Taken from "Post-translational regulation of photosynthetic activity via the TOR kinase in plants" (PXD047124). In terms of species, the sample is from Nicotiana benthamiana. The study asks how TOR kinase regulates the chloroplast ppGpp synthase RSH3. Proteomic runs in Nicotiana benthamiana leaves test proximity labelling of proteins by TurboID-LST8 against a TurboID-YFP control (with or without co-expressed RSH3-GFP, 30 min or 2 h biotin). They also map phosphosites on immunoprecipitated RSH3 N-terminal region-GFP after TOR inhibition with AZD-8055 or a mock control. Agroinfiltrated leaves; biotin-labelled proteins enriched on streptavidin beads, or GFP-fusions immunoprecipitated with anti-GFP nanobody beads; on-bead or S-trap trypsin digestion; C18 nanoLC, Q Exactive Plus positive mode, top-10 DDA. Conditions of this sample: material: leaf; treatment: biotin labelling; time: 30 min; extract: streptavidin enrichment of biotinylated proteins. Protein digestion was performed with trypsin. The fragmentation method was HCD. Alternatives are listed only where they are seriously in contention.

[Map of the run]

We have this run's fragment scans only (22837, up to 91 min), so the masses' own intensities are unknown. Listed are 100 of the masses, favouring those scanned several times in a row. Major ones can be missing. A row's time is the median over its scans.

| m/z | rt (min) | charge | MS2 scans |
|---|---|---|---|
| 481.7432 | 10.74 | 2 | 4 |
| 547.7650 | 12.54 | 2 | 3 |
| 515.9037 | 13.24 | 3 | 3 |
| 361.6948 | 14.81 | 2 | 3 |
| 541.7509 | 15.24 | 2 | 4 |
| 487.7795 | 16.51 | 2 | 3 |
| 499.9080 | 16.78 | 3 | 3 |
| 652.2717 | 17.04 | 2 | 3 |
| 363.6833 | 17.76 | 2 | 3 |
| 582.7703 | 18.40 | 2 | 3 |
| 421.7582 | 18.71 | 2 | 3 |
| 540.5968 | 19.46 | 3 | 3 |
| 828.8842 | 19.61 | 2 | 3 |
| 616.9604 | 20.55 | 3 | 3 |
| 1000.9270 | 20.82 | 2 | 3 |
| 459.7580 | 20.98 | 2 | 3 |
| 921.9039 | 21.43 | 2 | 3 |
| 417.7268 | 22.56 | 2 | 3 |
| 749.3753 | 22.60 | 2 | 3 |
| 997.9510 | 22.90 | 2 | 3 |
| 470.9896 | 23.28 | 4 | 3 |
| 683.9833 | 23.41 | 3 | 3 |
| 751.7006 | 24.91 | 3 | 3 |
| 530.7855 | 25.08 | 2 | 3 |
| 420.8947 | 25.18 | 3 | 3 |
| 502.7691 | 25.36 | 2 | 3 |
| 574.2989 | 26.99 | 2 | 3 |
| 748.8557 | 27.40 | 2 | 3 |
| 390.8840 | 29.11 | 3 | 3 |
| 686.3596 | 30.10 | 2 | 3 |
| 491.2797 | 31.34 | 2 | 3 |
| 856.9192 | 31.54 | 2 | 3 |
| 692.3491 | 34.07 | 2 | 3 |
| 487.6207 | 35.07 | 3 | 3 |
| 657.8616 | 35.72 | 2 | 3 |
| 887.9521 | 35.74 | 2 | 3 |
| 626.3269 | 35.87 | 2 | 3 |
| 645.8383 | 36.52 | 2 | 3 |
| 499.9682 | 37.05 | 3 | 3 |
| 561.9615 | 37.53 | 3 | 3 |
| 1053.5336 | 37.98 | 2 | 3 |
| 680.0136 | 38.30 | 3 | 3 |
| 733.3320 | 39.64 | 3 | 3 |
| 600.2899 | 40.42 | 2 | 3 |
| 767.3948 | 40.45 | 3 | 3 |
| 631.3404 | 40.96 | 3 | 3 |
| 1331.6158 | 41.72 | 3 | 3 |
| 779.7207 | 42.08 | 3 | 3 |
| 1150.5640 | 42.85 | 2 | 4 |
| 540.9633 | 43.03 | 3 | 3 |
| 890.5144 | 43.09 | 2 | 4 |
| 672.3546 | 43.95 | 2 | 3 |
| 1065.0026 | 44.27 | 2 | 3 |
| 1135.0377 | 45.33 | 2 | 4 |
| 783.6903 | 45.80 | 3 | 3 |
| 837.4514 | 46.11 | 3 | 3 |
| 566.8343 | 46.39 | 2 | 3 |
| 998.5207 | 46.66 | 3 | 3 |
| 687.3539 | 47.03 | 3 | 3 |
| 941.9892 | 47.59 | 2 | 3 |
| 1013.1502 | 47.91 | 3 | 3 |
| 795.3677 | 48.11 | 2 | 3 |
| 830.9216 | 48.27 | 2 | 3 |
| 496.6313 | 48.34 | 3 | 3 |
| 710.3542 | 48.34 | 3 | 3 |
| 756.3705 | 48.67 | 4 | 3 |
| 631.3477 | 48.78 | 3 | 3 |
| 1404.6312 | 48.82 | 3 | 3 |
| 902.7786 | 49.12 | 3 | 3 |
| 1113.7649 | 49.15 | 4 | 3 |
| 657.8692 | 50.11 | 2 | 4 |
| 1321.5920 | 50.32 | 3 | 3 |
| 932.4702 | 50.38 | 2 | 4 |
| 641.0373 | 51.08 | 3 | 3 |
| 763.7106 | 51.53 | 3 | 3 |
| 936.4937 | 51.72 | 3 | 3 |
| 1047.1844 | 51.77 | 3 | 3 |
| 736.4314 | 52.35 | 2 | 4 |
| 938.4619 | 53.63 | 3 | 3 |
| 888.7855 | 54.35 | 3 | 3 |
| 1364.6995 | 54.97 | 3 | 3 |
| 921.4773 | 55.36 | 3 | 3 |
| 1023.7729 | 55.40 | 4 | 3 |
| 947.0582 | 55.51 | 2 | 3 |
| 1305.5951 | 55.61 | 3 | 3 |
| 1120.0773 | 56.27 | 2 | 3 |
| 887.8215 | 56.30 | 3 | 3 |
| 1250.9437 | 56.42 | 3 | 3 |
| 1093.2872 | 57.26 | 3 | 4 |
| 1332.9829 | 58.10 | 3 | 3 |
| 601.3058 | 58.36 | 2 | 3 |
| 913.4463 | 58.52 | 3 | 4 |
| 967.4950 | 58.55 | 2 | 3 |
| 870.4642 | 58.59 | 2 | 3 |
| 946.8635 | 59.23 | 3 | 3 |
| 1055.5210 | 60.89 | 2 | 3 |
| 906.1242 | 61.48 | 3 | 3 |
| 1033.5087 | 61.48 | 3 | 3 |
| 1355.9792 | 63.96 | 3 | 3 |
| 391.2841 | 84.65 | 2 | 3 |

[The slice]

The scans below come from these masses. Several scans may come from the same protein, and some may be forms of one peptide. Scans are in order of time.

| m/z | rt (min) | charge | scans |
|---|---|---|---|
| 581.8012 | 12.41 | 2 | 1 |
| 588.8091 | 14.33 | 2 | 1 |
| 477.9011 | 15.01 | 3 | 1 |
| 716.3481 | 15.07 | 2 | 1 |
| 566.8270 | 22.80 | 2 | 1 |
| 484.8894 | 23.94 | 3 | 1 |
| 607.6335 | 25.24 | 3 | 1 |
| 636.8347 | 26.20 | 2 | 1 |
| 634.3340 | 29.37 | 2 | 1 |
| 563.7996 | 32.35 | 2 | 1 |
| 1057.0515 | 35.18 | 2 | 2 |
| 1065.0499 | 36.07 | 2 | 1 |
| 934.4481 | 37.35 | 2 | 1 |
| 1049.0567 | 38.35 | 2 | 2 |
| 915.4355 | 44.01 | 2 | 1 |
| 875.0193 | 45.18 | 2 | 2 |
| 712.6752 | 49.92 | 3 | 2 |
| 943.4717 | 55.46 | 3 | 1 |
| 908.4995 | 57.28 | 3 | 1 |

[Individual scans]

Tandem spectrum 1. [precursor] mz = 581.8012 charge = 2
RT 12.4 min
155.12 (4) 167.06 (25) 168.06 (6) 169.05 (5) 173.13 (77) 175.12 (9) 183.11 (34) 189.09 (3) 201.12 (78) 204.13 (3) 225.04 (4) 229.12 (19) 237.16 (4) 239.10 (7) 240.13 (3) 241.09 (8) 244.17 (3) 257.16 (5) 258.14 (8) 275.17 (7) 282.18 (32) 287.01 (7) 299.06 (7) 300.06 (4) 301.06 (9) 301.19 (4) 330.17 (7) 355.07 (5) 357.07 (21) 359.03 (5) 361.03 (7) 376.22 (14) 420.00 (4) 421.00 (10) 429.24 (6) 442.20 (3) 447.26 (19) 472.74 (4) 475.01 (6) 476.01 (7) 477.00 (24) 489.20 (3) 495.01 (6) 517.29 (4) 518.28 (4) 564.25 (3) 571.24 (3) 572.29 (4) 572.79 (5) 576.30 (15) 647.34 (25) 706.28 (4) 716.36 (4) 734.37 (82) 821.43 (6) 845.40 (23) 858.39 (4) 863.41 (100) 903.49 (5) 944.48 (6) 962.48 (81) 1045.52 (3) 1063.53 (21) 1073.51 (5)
Labelled peaks:
- y(2) +QK, 275.17
- y(3) +T, 376.22
- y(4) +A, 447.26
- y(5) +E, 576.30
- y(6) +A, 647.34
- y(7) +S, 734.37
- y(8) +E, 863.41
- y(9) +V, 962.48
- y(10) +T, 1063.53
- b(2) +VT, 201.12
- b(4) +VE, 429.24
- y(2)-H2O, 257.16
- y(2)-NH3, 258.14
- y(8)-H2O, 845.40
- y(9)-H2O, 944.48
- y(9)-H2O++, 472.74
- y(10)-H2O, 1045.52
- b(2)-H2O, 183.11
- b(3)-H2O, 282.18
- a(2), 173.13
- p-H2O++, 572.79
- internal-VE, 229.12
- internal-TVE, 330.17
Suggested sequence: VTVESAEATQK
Match confidence: 0.99

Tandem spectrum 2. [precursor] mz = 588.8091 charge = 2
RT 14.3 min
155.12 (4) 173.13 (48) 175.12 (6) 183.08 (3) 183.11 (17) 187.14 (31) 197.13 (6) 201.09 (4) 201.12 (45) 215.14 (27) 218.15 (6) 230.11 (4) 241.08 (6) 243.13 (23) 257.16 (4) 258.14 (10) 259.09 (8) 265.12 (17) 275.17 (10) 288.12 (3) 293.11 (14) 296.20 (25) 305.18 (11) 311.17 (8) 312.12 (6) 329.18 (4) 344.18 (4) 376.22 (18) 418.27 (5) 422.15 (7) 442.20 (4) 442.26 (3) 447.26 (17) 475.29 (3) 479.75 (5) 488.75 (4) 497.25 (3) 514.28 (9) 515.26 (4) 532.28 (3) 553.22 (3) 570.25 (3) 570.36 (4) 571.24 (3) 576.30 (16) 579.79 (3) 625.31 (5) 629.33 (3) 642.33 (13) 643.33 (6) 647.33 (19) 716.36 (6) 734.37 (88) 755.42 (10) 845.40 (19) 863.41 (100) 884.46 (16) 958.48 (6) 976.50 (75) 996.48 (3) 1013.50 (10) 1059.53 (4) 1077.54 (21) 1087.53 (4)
Labelled peaks: none made
Suggested sequence: not identified

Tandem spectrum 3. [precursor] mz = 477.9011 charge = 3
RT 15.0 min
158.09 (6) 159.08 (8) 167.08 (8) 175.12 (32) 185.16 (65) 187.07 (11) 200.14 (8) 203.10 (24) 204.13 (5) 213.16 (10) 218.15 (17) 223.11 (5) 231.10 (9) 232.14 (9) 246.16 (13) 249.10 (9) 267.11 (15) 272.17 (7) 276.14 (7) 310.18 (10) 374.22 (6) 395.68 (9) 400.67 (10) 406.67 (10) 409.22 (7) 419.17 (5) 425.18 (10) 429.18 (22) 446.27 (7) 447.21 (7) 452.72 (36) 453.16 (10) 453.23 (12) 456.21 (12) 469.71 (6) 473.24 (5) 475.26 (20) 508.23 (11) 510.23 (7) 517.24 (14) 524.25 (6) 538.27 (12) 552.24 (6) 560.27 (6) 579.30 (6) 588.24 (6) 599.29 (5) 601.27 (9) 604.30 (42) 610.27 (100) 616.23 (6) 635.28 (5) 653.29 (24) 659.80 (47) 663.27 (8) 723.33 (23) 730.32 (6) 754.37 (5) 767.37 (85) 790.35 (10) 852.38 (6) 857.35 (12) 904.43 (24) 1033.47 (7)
Labelled peaks:
- y(1) +R, 175.12
- y(3) +AQ, 374.22
- y(4) +T, 475.26
- y(5) +E, 604.30
- y(6) +Y, 767.37
- y(7) +H, 904.43
- y(7)++, 452.72
- y(8) +E, 1033.47
- y(8)++, 517.24
- y(10)++ +GE, 610.27
- y(11)++ +V, 659.80
- b(2) +IV, 213.16
- y(1)-NH3, 158.09
- y(8)-H2O++, 508.23
- y(10)-H2O++, 601.27
- a(2), 185.16
- internal-GE-CO, 159.08
- internal-GE, 187.07
- internal-ET-CO, 203.10
- internal-ET, 231.10
- internal-EH-H2O, 249.10
- internal-EH, 267.11
Suggested sequence: IVGEEHYETAQR
Match confidence: 0.99

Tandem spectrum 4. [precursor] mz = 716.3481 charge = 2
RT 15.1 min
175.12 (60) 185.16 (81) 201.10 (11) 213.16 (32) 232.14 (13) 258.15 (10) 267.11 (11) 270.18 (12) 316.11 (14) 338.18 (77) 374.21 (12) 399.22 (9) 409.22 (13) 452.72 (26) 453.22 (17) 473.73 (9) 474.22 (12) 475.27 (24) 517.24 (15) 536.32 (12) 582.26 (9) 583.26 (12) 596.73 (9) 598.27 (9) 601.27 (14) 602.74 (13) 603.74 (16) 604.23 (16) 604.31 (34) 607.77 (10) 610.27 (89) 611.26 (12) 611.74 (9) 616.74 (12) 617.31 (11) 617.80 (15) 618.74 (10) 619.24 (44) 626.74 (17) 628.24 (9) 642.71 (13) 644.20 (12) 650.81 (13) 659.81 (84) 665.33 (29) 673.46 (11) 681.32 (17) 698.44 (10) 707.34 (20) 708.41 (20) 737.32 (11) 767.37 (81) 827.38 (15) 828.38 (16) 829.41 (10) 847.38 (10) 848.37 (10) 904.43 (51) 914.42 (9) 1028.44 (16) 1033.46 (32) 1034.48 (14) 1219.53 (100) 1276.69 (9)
Same neutral mass as scan 3, in a different charge state and at about the same time. Shared peaks include that scan's y(5), y(6), y(7), y(7)++, y(8), y(8)++, y(10)++ and y(11)++.
Labelled peaks:
- y(1) +R, 175.12
- y(3) +AQ, 374.21
- y(4) +T, 475.27
- y(5) +E, 604.31
- y(6) +Y, 767.37
- y(7) +H, 904.43
- y(7)++, 452.72
- y(8) +E, 1033.46
- y(8)++, 517.24
- y(10) +GE, 1219.53
- y(10)++, 610.27
- y(11)++ +V, 659.81
- b(2) +IV, 213.16
- b(3) +G, 270.18
- b(4) +E, 399.22
- b(6) +EH, 665.33
- b(7) +Y, 828.38
- y(10)-H2O++, 601.27
- y(11)-H2O++, 650.81
- a(2), 185.16
- p-H2O++, 707.34
- internal-EH, 267.11
- internal-GEE, 316.11
Suggested sequence: IVGEEHYETAQR
Match confidence: 0.99

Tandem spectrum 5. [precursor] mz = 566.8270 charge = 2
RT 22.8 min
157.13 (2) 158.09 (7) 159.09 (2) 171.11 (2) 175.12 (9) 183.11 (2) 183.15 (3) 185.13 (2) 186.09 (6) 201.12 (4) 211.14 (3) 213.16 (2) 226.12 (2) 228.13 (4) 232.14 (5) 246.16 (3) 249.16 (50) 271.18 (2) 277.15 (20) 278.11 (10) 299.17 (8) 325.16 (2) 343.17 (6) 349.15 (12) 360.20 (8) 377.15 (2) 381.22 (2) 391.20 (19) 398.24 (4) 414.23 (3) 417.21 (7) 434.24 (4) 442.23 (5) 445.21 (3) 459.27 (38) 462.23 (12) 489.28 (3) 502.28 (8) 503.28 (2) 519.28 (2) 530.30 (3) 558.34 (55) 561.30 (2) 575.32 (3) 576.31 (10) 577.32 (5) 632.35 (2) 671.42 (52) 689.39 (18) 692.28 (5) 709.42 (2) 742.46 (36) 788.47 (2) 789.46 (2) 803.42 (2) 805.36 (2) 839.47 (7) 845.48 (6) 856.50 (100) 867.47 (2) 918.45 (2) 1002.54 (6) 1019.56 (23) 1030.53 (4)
Labelled peaks:
- y(1) +R, 175.12
- y(2) +G, 232.14
- y(3) +Q, 360.20
- y(4) +V, 459.27
- y(5) +V, 558.34
- y(6) +L, 671.42
- y(7) +A, 742.46
- y(8) +N, 856.50
- y(9) +Y, 1019.56
- b(2) +IY, 277.15
- b(3) +N, 391.20
- b(4) +A, 462.23
- b(5) +L, 575.32
- y(1)-NH3, 158.09
- y(8)-NH3, 839.47
- y(9)-NH3, 1002.54
- b(4)-NH3, 445.21
- a(2), 249.16
- a(4), 434.24
- internal-AL-CO, 157.13
- internal-AL, 185.13
- internal-NA, 186.09
- internal-LV, 213.16
- internal-VQ, 228.13
- internal-YN, 278.11
- internal-NAL, 299.17
- internal-YNA, 349.15
- internal-NALV, 398.24
Suggested sequence: IYNALVVQGR
Match confidence: 0.99

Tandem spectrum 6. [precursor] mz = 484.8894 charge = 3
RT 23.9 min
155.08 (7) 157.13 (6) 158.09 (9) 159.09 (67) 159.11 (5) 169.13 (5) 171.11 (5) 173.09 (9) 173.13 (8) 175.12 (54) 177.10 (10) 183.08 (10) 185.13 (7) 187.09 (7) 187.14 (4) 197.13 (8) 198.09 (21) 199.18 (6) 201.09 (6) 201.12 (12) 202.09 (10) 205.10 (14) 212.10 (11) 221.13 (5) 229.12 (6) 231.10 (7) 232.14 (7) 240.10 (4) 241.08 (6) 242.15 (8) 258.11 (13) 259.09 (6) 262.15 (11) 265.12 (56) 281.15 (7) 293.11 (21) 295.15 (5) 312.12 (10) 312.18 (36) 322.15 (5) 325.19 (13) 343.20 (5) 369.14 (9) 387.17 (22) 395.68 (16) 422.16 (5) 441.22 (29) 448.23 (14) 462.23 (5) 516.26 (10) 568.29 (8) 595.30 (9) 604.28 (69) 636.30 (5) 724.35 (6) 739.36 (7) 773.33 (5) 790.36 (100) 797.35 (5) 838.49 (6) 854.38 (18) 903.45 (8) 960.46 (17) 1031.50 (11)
Labelled peaks:
- y(1) +R, 175.12
- y(2) +H, 312.18
- y(3) +E, 441.22
- y(4) +Y, 604.28
- y(5) +W, 790.36
- y(5)++, 395.68
- y(6) +I, 903.45
- y(7) +G, 960.46
- y(8) +A, 1031.50
- y(8)++, 516.26
- b(2) +YE, 293.11
- b(3) +E, 422.16
- y(1)-NH3, 158.09
- y(2)-NH3, 295.15
- y(5)-NH3, 773.33
- y(5)-NH3++, 387.17
- y(10)-H2O++, 636.30
- a(2), 265.12
- internal-GI, 171.11
- internal-EA-CO, 173.09
- internal-EA-H2O, 183.08
- internal-EA, 201.09
- internal-EE-CO, 231.10
- internal-EAG-H2O, 240.10
- internal-EE-H2O, 241.08
- internal-AGI, 242.15
- internal-EAG, 258.11
- internal-EE, 259.09
- Imm-W, 159.09
Suggested sequence: YEEAGIWYEHR
Match confidence: 0.99

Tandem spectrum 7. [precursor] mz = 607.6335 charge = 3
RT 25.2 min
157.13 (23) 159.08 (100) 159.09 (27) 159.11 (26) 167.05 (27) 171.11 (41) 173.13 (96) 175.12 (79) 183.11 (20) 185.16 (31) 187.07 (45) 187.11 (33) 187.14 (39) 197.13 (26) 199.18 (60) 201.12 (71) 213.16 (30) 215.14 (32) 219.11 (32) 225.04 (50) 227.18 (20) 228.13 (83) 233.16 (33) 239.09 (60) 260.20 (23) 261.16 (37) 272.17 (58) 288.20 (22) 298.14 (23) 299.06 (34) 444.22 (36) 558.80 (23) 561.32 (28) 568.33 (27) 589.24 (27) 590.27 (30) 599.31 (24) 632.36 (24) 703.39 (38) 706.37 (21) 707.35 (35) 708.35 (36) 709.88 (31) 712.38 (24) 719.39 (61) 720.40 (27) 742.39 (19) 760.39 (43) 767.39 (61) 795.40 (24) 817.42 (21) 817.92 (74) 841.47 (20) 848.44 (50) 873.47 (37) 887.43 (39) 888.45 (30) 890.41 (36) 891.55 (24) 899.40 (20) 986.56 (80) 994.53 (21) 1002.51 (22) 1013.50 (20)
Labelled peaks:
- y(2) +LK, 260.20
- y(5) +EAT, 561.32
- y(6) +A, 632.36
- y(7) +S, 719.39
- y(8) +E, 848.44
- y(13)++, 709.88
- y(14)++ +D, 767.39
- y(15)++ +T, 817.92
- b(2) +DA, 187.07
- a(2), 159.08
Suggested sequence: DATDDKVT[Formyl]VESAEATLK
Match confidence: 0.70
Alternative assignments: DATDDK[Formyl]VTVESAEATLK (0.10)
Too few site-determining ions to place the modification firmly.

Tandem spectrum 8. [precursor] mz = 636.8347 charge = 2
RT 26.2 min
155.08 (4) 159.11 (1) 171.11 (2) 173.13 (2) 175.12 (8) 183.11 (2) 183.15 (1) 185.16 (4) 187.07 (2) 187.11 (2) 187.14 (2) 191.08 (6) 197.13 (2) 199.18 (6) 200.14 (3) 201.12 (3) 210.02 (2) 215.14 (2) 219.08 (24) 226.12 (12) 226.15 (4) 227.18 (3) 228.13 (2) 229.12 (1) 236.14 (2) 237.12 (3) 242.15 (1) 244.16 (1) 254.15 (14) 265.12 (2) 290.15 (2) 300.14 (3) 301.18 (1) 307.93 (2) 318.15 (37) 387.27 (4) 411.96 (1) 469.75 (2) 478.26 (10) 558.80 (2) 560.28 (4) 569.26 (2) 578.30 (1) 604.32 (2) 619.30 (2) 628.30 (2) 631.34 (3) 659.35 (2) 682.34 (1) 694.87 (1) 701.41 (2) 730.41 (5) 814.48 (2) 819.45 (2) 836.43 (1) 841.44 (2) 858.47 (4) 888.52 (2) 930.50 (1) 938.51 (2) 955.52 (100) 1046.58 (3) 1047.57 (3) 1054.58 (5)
Labelled peaks:
- y(1) +R, 175.12
- y(3) +IV, 387.27
- y(5) +ED, 631.34
- y(6) +V, 730.41
- y(7) +Q, 858.47
- y(8) +P, 955.52
- y(8)++, 478.26
- y(9) +V, 1054.58
- b(2) +M[Oxidation]A, 219.08
- b(3) +V, 318.15
- y(7)-NH3, 841.44
- y(8)-NH3++, 469.75
- b(2)-CH4SO, 155.08
- b(3)-CH4SO, 254.15
- b(3)-H2O, 300.14
- a(2), 191.08
- a(3), 290.15
- internal-AV, 171.11
- internal-VP, 197.13
- internal-QV-CO, 200.14
- internal-VE-CO, 201.12
- internal-PQ, 226.12
- internal-QV, 228.13
- internal-VE, 229.12
- internal-PQVEDI, 682.34
Suggested sequence: M[Oxidation]AVPQVEDIVR
Match confidence: 0.99

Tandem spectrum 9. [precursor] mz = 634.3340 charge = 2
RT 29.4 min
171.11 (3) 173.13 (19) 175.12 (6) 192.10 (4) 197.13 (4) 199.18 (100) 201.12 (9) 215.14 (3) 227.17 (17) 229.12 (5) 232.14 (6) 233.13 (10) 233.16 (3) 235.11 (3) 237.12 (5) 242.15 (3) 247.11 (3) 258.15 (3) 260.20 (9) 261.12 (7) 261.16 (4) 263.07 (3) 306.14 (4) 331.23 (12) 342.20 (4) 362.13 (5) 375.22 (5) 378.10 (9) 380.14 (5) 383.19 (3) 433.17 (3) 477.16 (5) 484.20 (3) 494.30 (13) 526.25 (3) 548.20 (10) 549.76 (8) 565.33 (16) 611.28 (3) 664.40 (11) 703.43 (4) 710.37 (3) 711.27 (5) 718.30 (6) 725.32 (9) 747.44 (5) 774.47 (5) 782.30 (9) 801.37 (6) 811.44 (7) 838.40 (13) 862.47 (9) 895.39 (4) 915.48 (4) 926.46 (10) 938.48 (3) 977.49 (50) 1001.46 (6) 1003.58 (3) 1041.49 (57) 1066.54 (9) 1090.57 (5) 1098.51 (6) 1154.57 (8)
Labelled peaks:
- y(2) +LK, 260.20
- y(3) +A, 331.23
- y(4) +Y, 494.30
- y(5) +A, 565.33
- y(6) +V, 664.40
- y(7) +M[Oxidation], 811.44
- y(8) +D, 926.46
- y(9) +D, 1041.49
- y(10) +I, 1154.57
- b(2) +LI, 227.17
- b(3) +D, 342.20
- y(7)-CH4SO, 747.44
- y(8)-CH4SO, 862.47
- y(9)-CH4SO, 977.49
- y(10)-CH4SO, 1090.57
- b(7)-CH4SO, 710.37
- a(2), 199.18
- internal-ID-CO, 201.12
- internal-ID, 229.12
- internal-AY, 235.11
- internal-M[Oxidation]V, 247.11
- internal-DM[Oxidation], 263.07
- internal-AYA, 306.14
- internal-DM[Oxidation]V, 362.13
- internal-DDM[Oxidation], 378.10
- internal-DM[Oxidation]VA, 433.17
- internal-DDM[Oxidation]V, 477.16
Suggested sequence: LIDDM[Oxidation]VAYALK
Match confidence: 0.99
Probably mixed in: GIPYLNTYDGR, 2+, precursor 634.82. Ions: b(2) 171.11, y(1) 175.12, y(2) 232.14, y(6) 725.32, y(7) 838.40, y(8) 1001.46, y(9) 1098.51

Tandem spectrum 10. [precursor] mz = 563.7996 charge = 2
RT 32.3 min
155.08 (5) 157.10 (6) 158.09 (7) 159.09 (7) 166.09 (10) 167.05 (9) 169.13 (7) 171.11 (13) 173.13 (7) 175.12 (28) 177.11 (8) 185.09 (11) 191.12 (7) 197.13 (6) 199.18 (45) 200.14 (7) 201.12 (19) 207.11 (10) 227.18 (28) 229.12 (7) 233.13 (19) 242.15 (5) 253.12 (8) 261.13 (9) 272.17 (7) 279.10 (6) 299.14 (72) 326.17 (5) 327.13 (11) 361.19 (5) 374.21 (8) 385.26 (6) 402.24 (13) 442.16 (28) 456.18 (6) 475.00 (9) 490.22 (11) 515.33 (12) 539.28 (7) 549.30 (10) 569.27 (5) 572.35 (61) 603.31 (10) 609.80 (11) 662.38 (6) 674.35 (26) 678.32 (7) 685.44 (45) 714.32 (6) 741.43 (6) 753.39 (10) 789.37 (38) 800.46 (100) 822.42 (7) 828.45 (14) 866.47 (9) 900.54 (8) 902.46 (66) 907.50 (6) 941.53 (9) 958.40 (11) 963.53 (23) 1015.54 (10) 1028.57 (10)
Labelled peaks:
- y(1) +R, 175.12
- y(3) +LN, 402.24
- y(4) +I, 515.33
- y(5) +G, 572.35
- y(6) +L, 685.44
- y(7) +D, 800.46
- y(8) +Y, 963.53
- b(2) +YY, 327.13
- b(3) +D, 442.16
- y(1)-NH3, 158.09
- a(2), 299.14
Suggested sequence: YYDLGILNR
Match confidence: 0.99

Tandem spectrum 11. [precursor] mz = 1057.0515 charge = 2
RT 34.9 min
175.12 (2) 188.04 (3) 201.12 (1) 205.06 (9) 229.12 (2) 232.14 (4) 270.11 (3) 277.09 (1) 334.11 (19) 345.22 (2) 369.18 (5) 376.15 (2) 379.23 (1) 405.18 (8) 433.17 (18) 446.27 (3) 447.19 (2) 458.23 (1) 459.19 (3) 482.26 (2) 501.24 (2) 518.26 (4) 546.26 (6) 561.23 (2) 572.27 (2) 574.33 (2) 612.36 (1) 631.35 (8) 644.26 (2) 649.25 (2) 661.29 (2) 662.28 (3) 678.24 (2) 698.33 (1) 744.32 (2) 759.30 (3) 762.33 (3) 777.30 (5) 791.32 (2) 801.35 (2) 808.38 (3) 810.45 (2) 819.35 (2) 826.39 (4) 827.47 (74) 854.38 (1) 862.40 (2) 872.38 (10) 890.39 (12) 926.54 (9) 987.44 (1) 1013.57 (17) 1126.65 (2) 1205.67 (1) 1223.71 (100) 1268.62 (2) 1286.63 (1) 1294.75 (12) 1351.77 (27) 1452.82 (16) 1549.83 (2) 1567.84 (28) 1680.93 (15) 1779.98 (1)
Labelled peaks:
- y(1) +R, 175.12
- y(2) +G, 232.14
- y(3) +L, 345.22
- y(4) +T, 446.27
- y(6) +GA, 574.33
- y(7) +G, 631.35
- y(9) +PV, 827.47
- y(10) +V, 926.54
- y(11) +S, 1013.57
- y(12) +I, 1126.65
- y(13) +P, 1223.71
- y(13)++, 612.36
- y(14) +A, 1294.75
- y(15) +G, 1351.77
- y(16) +T, 1452.82
- y(17) +D, 1567.84
- y(18) +I, 1680.93
- y(19) +V, 1779.98
- b(2) +GM[Oxidation], 205.06
- b(3) +E, 334.11
- b(4) +V, 433.17
- b(5) +I, 546.26
- b(6) +D, 661.29
- b(7) +T, 762.33
- b(8) +G, 819.35
- b(9) +A, 890.39
- b(10) +P, 987.44
- b(13) +ISV, 1286.63
- y(9)-NH3, 810.45
- y(17)-H2O, 1549.83
- b(3)-CH4SO, 270.11
- b(4)-CH4SO, 369.18
- b(5)-CH4SO, 482.26
- b(7)-CH4SO, 698.33
- b(7)-H2O, 744.32
- b(8)-H2O, 801.35
- b(9)-CH4SO, 826.39
- b(9)-H2O, 872.38
- b(13)-H2O, 1268.62
- a(4), 405.18
- a(5), 518.26
- a(9), 862.40
- internal-IS, 201.12
- internal-EV, 229.12
- internal-M[Oxidation]E, 277.09
- internal-M[Oxidation]EV, 376.15
Suggested sequence: GM[Oxidation]EVIDTGAPISVPVGGATLGR
Match confidence: 0.99

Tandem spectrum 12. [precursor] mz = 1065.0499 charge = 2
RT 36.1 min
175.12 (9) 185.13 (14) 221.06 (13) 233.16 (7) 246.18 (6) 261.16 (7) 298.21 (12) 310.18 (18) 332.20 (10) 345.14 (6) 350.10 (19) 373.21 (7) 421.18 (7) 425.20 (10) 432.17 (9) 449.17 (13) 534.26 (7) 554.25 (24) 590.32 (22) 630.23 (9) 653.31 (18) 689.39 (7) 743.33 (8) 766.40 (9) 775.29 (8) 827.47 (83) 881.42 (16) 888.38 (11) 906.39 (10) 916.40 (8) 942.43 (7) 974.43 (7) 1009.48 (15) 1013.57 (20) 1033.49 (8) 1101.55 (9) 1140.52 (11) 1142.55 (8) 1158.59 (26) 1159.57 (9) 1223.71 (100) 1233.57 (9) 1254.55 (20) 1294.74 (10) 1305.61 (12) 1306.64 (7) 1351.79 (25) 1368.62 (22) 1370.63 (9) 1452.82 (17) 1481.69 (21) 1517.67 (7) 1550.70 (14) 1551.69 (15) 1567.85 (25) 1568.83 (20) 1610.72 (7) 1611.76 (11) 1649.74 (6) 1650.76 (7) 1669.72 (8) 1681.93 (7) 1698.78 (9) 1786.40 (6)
Against scan 11, the neutral mass is about 16.00 Da heavier. Recurring here: scan 11's y(1), y(9), y(11), y(13), y(14), y(16) and y(17). Shifted by that mass: scan 11's b(2) to 221.06, b(3) to 350.10, b(4) to 449.17, b(9) to 906.39.
Labelled peaks:
- y(1) +R, 175.12
- y(9), 827.47
- y(11) +SV, 1013.57
- y(13) +PI, 1223.71
- y(14) +A, 1294.74
- y(16) +TG, 1452.82
- y(17) +D, 1567.85
- b(2) +GM[Dioxidation], 221.06
- b(3) +E, 350.10
- b(4) +V, 449.17
- b(9), 906.39
- b(9)-H2O, 888.38
- a(4), 421.18
- internal-DTGA, 345.14
Suggested sequence: GM[Dioxidation]EVIDTGAPISVPVGGATLGR
Match confidence: 0.90

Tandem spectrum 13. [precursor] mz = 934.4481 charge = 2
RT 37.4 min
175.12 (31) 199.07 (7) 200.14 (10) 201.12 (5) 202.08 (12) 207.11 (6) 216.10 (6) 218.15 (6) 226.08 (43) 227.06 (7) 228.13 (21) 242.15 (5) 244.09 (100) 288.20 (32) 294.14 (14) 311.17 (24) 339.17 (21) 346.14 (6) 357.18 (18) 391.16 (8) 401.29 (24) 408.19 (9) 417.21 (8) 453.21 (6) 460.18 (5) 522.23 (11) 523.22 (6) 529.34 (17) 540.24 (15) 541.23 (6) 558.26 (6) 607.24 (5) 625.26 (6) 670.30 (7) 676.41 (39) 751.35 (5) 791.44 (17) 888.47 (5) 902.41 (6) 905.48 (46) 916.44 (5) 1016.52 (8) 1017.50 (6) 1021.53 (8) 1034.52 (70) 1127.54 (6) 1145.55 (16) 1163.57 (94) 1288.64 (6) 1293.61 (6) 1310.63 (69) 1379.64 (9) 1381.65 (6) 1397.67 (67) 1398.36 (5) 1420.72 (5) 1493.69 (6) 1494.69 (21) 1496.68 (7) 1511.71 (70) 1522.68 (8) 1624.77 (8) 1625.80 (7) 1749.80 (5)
Labelled peaks:
- y(1) +R, 175.12
- y(2) +L, 288.20
- y(3) +I, 401.29
- y(4) +Q, 529.34
- y(5) +F, 676.41
- y(6) +D, 791.44
- y(7) +N, 905.48
- y(8) +E, 1034.52
- y(9) +E, 1163.57
- y(10) +F, 1310.63
- y(11) +S, 1397.67
- y(12) +N, 1511.71
- b(2) +EN, 244.09
- b(3) +I, 357.18
- b(5) +NS, 558.26
- y(8)-H2O, 1016.52
- y(8)-NH3, 1017.50
- y(9)-H2O, 1145.55
- y(10)-NH3, 1293.61
- y(11)-H2O, 1379.64
- y(12)-H2O, 1493.69
- y(12)-NH3, 1494.69
- b(2)-H2O, 226.08
- b(2)-NH3, 227.06
- b(3)-H2O, 339.17
- b(4)-H2O, 453.21
- b(5)-H2O, 540.24
- a(2), 216.10
- internal-NI-CO, 200.14
- internal-NS, 202.08
- internal-NI, 228.13
- internal-QI, 242.15
- internal-DFQ, 391.16
Suggested sequence: ENINSFEENDFQILR
Match confidence: 0.99

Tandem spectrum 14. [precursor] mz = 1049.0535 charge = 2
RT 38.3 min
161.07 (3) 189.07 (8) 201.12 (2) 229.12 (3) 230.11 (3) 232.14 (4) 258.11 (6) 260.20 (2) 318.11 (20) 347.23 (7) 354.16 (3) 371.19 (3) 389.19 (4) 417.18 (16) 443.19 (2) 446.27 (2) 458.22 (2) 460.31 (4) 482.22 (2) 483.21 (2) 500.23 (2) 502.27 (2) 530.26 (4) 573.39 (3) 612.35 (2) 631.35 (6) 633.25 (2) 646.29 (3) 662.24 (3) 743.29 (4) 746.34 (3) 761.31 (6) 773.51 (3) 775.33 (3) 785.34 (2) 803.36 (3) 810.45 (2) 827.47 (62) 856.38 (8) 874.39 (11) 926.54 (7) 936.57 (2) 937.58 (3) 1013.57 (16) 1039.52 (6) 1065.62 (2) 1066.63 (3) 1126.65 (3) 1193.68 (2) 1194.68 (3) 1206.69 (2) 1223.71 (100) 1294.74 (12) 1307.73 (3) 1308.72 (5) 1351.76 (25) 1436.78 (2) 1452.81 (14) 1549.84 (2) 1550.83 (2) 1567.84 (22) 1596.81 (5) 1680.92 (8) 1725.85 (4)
Against scan 11, this peptide measures about 16.00 Da lighter. The peaks in common include that scan's y(12), y(13), y(13)++, y(14), y(15), y(16), y(17) and y(18). Shifted by that mass: that scan's b(2) to 189.07, b(3) to 318.11, b(4) to 417.18, b(5) to 530.26, b(7) to 746.34.
Labelled peaks:
- y(2) +GR, 232.14
- y(4) +TL, 446.27
- y(7) +GGA, 631.35
- y(9) +PV, 827.47
- y(10) +V, 926.54
- y(11) +S, 1013.57
- y(12) +I, 1126.65
- y(13) +P, 1223.71
- y(13)++, 612.35
- y(14) +A, 1294.74
- y(15) +G, 1351.76
- y(16) +T, 1452.81
- y(17) +D, 1567.84
- y(18) +I, 1680.92
- b(2) +GM, 189.07
- b(3) +E, 318.11
- b(4) +V, 417.18
- b(5) +I, 530.26
- b(7) +DT, 746.34
- b(8) +G, 803.36
- b(9) +A, 874.39
- y(9)-NH3, 810.45
- y(13)-NH3, 1206.69
- b(8)-H2O, 785.34
- b(9)-H2O, 856.38
- a(2), 161.07
- a(4), 389.19
- a(5), 502.27
- internal-IS, 201.12
- internal-EV, 229.12
- internal-TGA, 230.11
Suggested sequence: GMEVIDTGAPISVPVGGATLGR
Match confidence: 0.99
Probably mixed in: QEIEC[Carbamidomethyl]QNQEYSLLLSIK, 2+, precursor 1048.02. Ions: b(2) 258.11, y(2) 260.20, y(3) 347.23, b(3) 371.19, y(4) 460.31, y(5) 573.39, y(7) 773.51, y(8) 936.57

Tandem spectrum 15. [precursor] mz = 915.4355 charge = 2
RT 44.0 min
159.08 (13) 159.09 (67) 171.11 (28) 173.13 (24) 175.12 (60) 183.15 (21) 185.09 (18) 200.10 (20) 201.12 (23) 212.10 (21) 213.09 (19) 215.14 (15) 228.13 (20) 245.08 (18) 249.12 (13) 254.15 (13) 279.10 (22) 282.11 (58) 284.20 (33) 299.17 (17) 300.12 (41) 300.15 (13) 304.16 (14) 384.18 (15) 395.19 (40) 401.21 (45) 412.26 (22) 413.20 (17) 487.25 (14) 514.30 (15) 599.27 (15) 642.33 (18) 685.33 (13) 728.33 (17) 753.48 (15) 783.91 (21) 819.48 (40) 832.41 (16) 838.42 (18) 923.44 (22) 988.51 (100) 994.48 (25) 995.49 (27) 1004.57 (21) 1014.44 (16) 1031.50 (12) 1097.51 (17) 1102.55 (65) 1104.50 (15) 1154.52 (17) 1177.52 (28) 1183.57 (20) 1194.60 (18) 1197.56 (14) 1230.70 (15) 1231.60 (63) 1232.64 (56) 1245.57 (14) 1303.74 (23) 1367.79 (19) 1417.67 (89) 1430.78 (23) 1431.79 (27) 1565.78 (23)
Labelled peaks:
- y(1) +R, 175.12
- y(2) +E, 304.16
- y(3) +P, 401.21
- y(4) +L, 514.30
- y(8), 988.51
- y(9) +N, 1102.55
- y(10) +E, 1231.60
- y(11) +W, 1417.67
- b(2) +DP, 213.09
- b(3) +S, 300.12
- b(4) +I, 413.20
- b(5) +W, 599.27
- b(6) +E, 728.33
- y(3)-NH3, 384.18
- b(3)-H2O, 282.11
- b(4)-H2O, 395.19
- a(2), 185.09
- internal-SI-CO, 173.13
- internal-SI, 201.12
- internal-NP, 212.10
- internal-EFLP, 487.25
- Imm-W, 159.09
Suggested sequence: DPSIWENPTEFLPER
Match confidence: 0.99

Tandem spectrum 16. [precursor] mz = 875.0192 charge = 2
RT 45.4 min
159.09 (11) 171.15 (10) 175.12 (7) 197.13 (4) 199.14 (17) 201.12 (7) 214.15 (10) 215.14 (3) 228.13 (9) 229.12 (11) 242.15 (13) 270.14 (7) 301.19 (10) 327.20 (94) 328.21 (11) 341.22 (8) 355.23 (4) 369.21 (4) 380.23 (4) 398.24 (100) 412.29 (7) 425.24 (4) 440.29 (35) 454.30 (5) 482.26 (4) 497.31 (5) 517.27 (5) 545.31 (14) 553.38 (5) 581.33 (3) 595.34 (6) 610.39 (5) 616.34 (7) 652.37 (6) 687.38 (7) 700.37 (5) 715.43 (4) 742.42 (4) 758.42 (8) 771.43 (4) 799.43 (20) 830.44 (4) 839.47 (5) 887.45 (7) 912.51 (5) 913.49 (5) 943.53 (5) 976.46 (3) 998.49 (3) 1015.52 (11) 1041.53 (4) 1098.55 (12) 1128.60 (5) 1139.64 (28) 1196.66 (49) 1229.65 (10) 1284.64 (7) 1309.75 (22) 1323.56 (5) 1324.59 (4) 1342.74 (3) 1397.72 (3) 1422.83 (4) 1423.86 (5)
Labelled peaks:
- y(3) +PGK, 301.19
- y(4) +P, 398.24
- y(5) +F, 545.31
- y(6) +A, 616.34
- y(8) +DV, 830.44
- y(9) +L, 943.53
- y(11) +PV, 1139.64
- y(12) +G, 1196.66
- y(13) +I, 1309.75
- y(14) +I, 1422.83
- b(2) +VV, 199.14
- b(3) +Q, 327.20
- b(4) +I, 440.29
- b(6) +IG, 610.39
- y(4)-H2O, 380.23
- a(2), 171.15
- internal-PV, 197.13
- internal-LD-CO, 201.12
- internal-QI-CO, 214.15
- internal-VQ, 228.13
- internal-LD, 229.12
- internal-QI, 242.15
- internal-VQI, 341.22
- internal-QII, 355.23
- internal-PVLD, 425.24
- internal-VQII, 454.30
- internal-PVLDVA, 595.34
Suggested sequence: VVQIIGPVLDVAFPPGK
Match confidence: 0.99

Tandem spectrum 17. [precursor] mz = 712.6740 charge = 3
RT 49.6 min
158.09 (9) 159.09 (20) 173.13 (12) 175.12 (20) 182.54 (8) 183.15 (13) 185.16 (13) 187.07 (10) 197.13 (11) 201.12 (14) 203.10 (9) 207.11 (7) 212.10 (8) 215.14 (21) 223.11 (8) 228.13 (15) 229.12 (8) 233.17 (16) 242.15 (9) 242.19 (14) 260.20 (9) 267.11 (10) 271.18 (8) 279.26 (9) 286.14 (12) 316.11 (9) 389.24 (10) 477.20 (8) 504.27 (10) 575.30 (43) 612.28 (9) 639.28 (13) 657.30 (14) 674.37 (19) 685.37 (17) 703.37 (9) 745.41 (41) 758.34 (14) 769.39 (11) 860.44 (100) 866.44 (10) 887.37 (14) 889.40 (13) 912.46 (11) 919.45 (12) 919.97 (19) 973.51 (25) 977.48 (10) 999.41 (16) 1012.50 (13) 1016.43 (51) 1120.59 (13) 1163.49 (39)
Labelled peaks: none made
Suggested sequence: not identified

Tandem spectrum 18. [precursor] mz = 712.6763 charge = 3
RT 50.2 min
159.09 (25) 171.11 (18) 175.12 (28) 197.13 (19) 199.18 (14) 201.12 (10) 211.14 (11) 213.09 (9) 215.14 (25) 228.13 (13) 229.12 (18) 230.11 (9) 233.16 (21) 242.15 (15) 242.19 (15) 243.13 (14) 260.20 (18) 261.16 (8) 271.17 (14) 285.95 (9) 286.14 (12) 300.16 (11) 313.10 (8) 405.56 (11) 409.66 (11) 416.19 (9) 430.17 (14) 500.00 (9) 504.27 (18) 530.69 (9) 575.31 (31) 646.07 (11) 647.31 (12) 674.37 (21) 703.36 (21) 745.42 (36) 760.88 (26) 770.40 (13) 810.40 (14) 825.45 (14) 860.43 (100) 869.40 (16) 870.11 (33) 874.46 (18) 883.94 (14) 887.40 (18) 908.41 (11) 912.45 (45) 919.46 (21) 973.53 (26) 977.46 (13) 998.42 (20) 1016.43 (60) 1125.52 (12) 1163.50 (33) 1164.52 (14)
Labelled peaks: none made
Suggested sequence: no confident match

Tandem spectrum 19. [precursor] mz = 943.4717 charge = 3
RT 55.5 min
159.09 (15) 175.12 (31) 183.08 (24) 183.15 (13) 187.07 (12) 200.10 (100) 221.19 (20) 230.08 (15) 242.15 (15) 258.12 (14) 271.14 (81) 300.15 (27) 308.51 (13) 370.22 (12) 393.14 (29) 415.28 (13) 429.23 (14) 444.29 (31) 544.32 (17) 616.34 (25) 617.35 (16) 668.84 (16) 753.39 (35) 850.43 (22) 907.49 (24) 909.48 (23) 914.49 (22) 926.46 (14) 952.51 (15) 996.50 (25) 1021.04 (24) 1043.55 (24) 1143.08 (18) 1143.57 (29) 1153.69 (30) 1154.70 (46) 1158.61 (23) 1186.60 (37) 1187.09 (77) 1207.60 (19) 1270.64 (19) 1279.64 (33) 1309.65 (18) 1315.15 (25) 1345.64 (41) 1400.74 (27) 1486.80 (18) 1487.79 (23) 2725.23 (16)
Labelled peaks:
- y(5), 617.35
- y(12), 1400.74
- y(15)++ +DAL, 850.43
- y(18)++ +DLL, 1021.04
- y(20)++ +DE, 1143.08
- y(21)++ +S, 1186.60
- y(22)++ +W, 1279.64
- y(23)++ +A, 1315.15
- b(2) +AQ, 200.10
- b(3) +A, 271.14
- y(22)-H2O++, 1270.64
- b(2)-NH3, 183.08
- internal-LDA, 300.15
- Imm-W, 159.09
- y(21)++ isotope, 1187.09
Suggested sequence: AQAWSDEDLLDALNQLEEGLKDNIK
Match confidence: 0.90

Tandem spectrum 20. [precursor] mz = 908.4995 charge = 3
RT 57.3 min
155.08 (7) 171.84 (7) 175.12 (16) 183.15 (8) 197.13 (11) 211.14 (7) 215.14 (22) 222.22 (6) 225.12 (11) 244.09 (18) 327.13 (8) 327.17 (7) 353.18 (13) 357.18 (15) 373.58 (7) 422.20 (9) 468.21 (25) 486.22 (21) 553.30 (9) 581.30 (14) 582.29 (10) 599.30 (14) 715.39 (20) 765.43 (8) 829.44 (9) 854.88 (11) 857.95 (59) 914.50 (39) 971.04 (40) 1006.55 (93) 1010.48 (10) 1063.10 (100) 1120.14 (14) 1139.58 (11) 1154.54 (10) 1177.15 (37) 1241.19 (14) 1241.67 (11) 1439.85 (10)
Labelled peaks:
- y(1) +R, 175.12
- y(12)++, 715.39
- y(14)++ +LD, 829.44
- y(15)++ +G, 857.95
- y(16)++ +L, 914.50
- y(17)++ +I, 971.04
- y(18)++ +A, 1006.55
- y(19)++ +I, 1063.10
- y(21)++ +DI, 1177.15
- y(22)++ +Q, 1241.19
- b(4), 486.22
- b(5) +I, 599.30
- b(2)-H2O, 225.12
- b(3)-H2O, 353.18
- b(4)-H2O, 468.21
- b(5)-H2O, 581.30
- a(2), 215.14
- internal-QD, 244.09
- internal-LQD, 357.18
Suggested sequence: ELQDIIAILGLDELSEEDRLLVAR
Match confidence: 0.90

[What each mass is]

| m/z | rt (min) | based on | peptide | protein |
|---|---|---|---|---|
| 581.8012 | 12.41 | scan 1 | VTVESAEATQK | Isocitrate dehydrogenase [NADP] (P50218) |
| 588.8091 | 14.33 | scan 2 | no label | - |
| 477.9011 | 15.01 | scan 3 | IVGEEHYETAQR | atpB |
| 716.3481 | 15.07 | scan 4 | IVGEEHYETAQR | atpB |
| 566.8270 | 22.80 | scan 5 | IYNALVVQGR | atpB |
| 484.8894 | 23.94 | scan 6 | YEEAGIWYEHR | Isocitrate dehydrogenase [NADP] (P50218) |
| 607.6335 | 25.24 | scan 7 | DATDDKVT[Formyl]VESAEATLK (uncertain) | a variant or close relative of Isocitrate dehydrogenase [NADP] (P50218), if the peptide is right |
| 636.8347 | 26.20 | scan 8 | M[Oxidation]AVPQVEDIVR | Pyruvate dehydrogenase E1 component subunit beta (A0A1U7WP28) |
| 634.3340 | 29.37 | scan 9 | LIDDM[Oxidation]VAYALK | a variant or close relative of Isocitrate dehydrogenase [NADP] (P50218) |
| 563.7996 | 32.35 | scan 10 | YYDLGILNR | a variant or close relative of Isocitrate dehydrogenase [NADP] (P50218) |
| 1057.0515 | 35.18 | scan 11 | GM[Oxidation]EVIDTGAPISVPVGGATLGR | atpB |
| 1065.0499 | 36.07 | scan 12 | GM[Dioxidation]EVIDTGAPISVPVGGATLGR | atpB |
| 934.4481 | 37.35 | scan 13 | ENINSFEENDFQILR | V-type proton ATPase subunit H (A0A1U7XNY3) |
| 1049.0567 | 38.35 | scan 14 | GMEVIDTGAPISVPVGGATLGR | atpB |
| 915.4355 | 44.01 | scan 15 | DPSIWENPTEFLPER | Flavonoid 3'-monooxygenase CYP75B137 (A0A1S3WXP3) |
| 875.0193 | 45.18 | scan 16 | VVQIIGPVLDVAFPPGK | atpB |
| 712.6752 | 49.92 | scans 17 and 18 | no label | - |
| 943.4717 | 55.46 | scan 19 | AQAWSDEDLLDALNQLEEGLKDNIK | V-type proton ATPase subunit H (A0A1U7XNY3) |
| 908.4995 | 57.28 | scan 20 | ELQDIIAILGLDELSEEDRLLVAR | atpB |

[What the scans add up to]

- Scans 1, 6, 9 and 10: 4 peptides of Isocitrate dehydrogenase [NADP] (P50218, Nicotiana tabacum) or of its close relatives. Scan 7 may belong here too.
- Scans 3, 4, 5, 11, 12, 14, 16 and 20: 5 peptides of ATP synthase subunit beta, chloroplastic (atpB, Q3C1J5, Nicotiana sylvestris). These scans cover residues 23-39, 43-52, 88-109, 379-390 and 400-423 of its 498 residues.
- Scans 13 and 19: 2 peptides of V-type proton ATPase subunit H (LOC104239628, A0A1U7XNY3, Nicotiana sylvestris). These scans cover residues 306-330 and 361-375 of its 454 residues.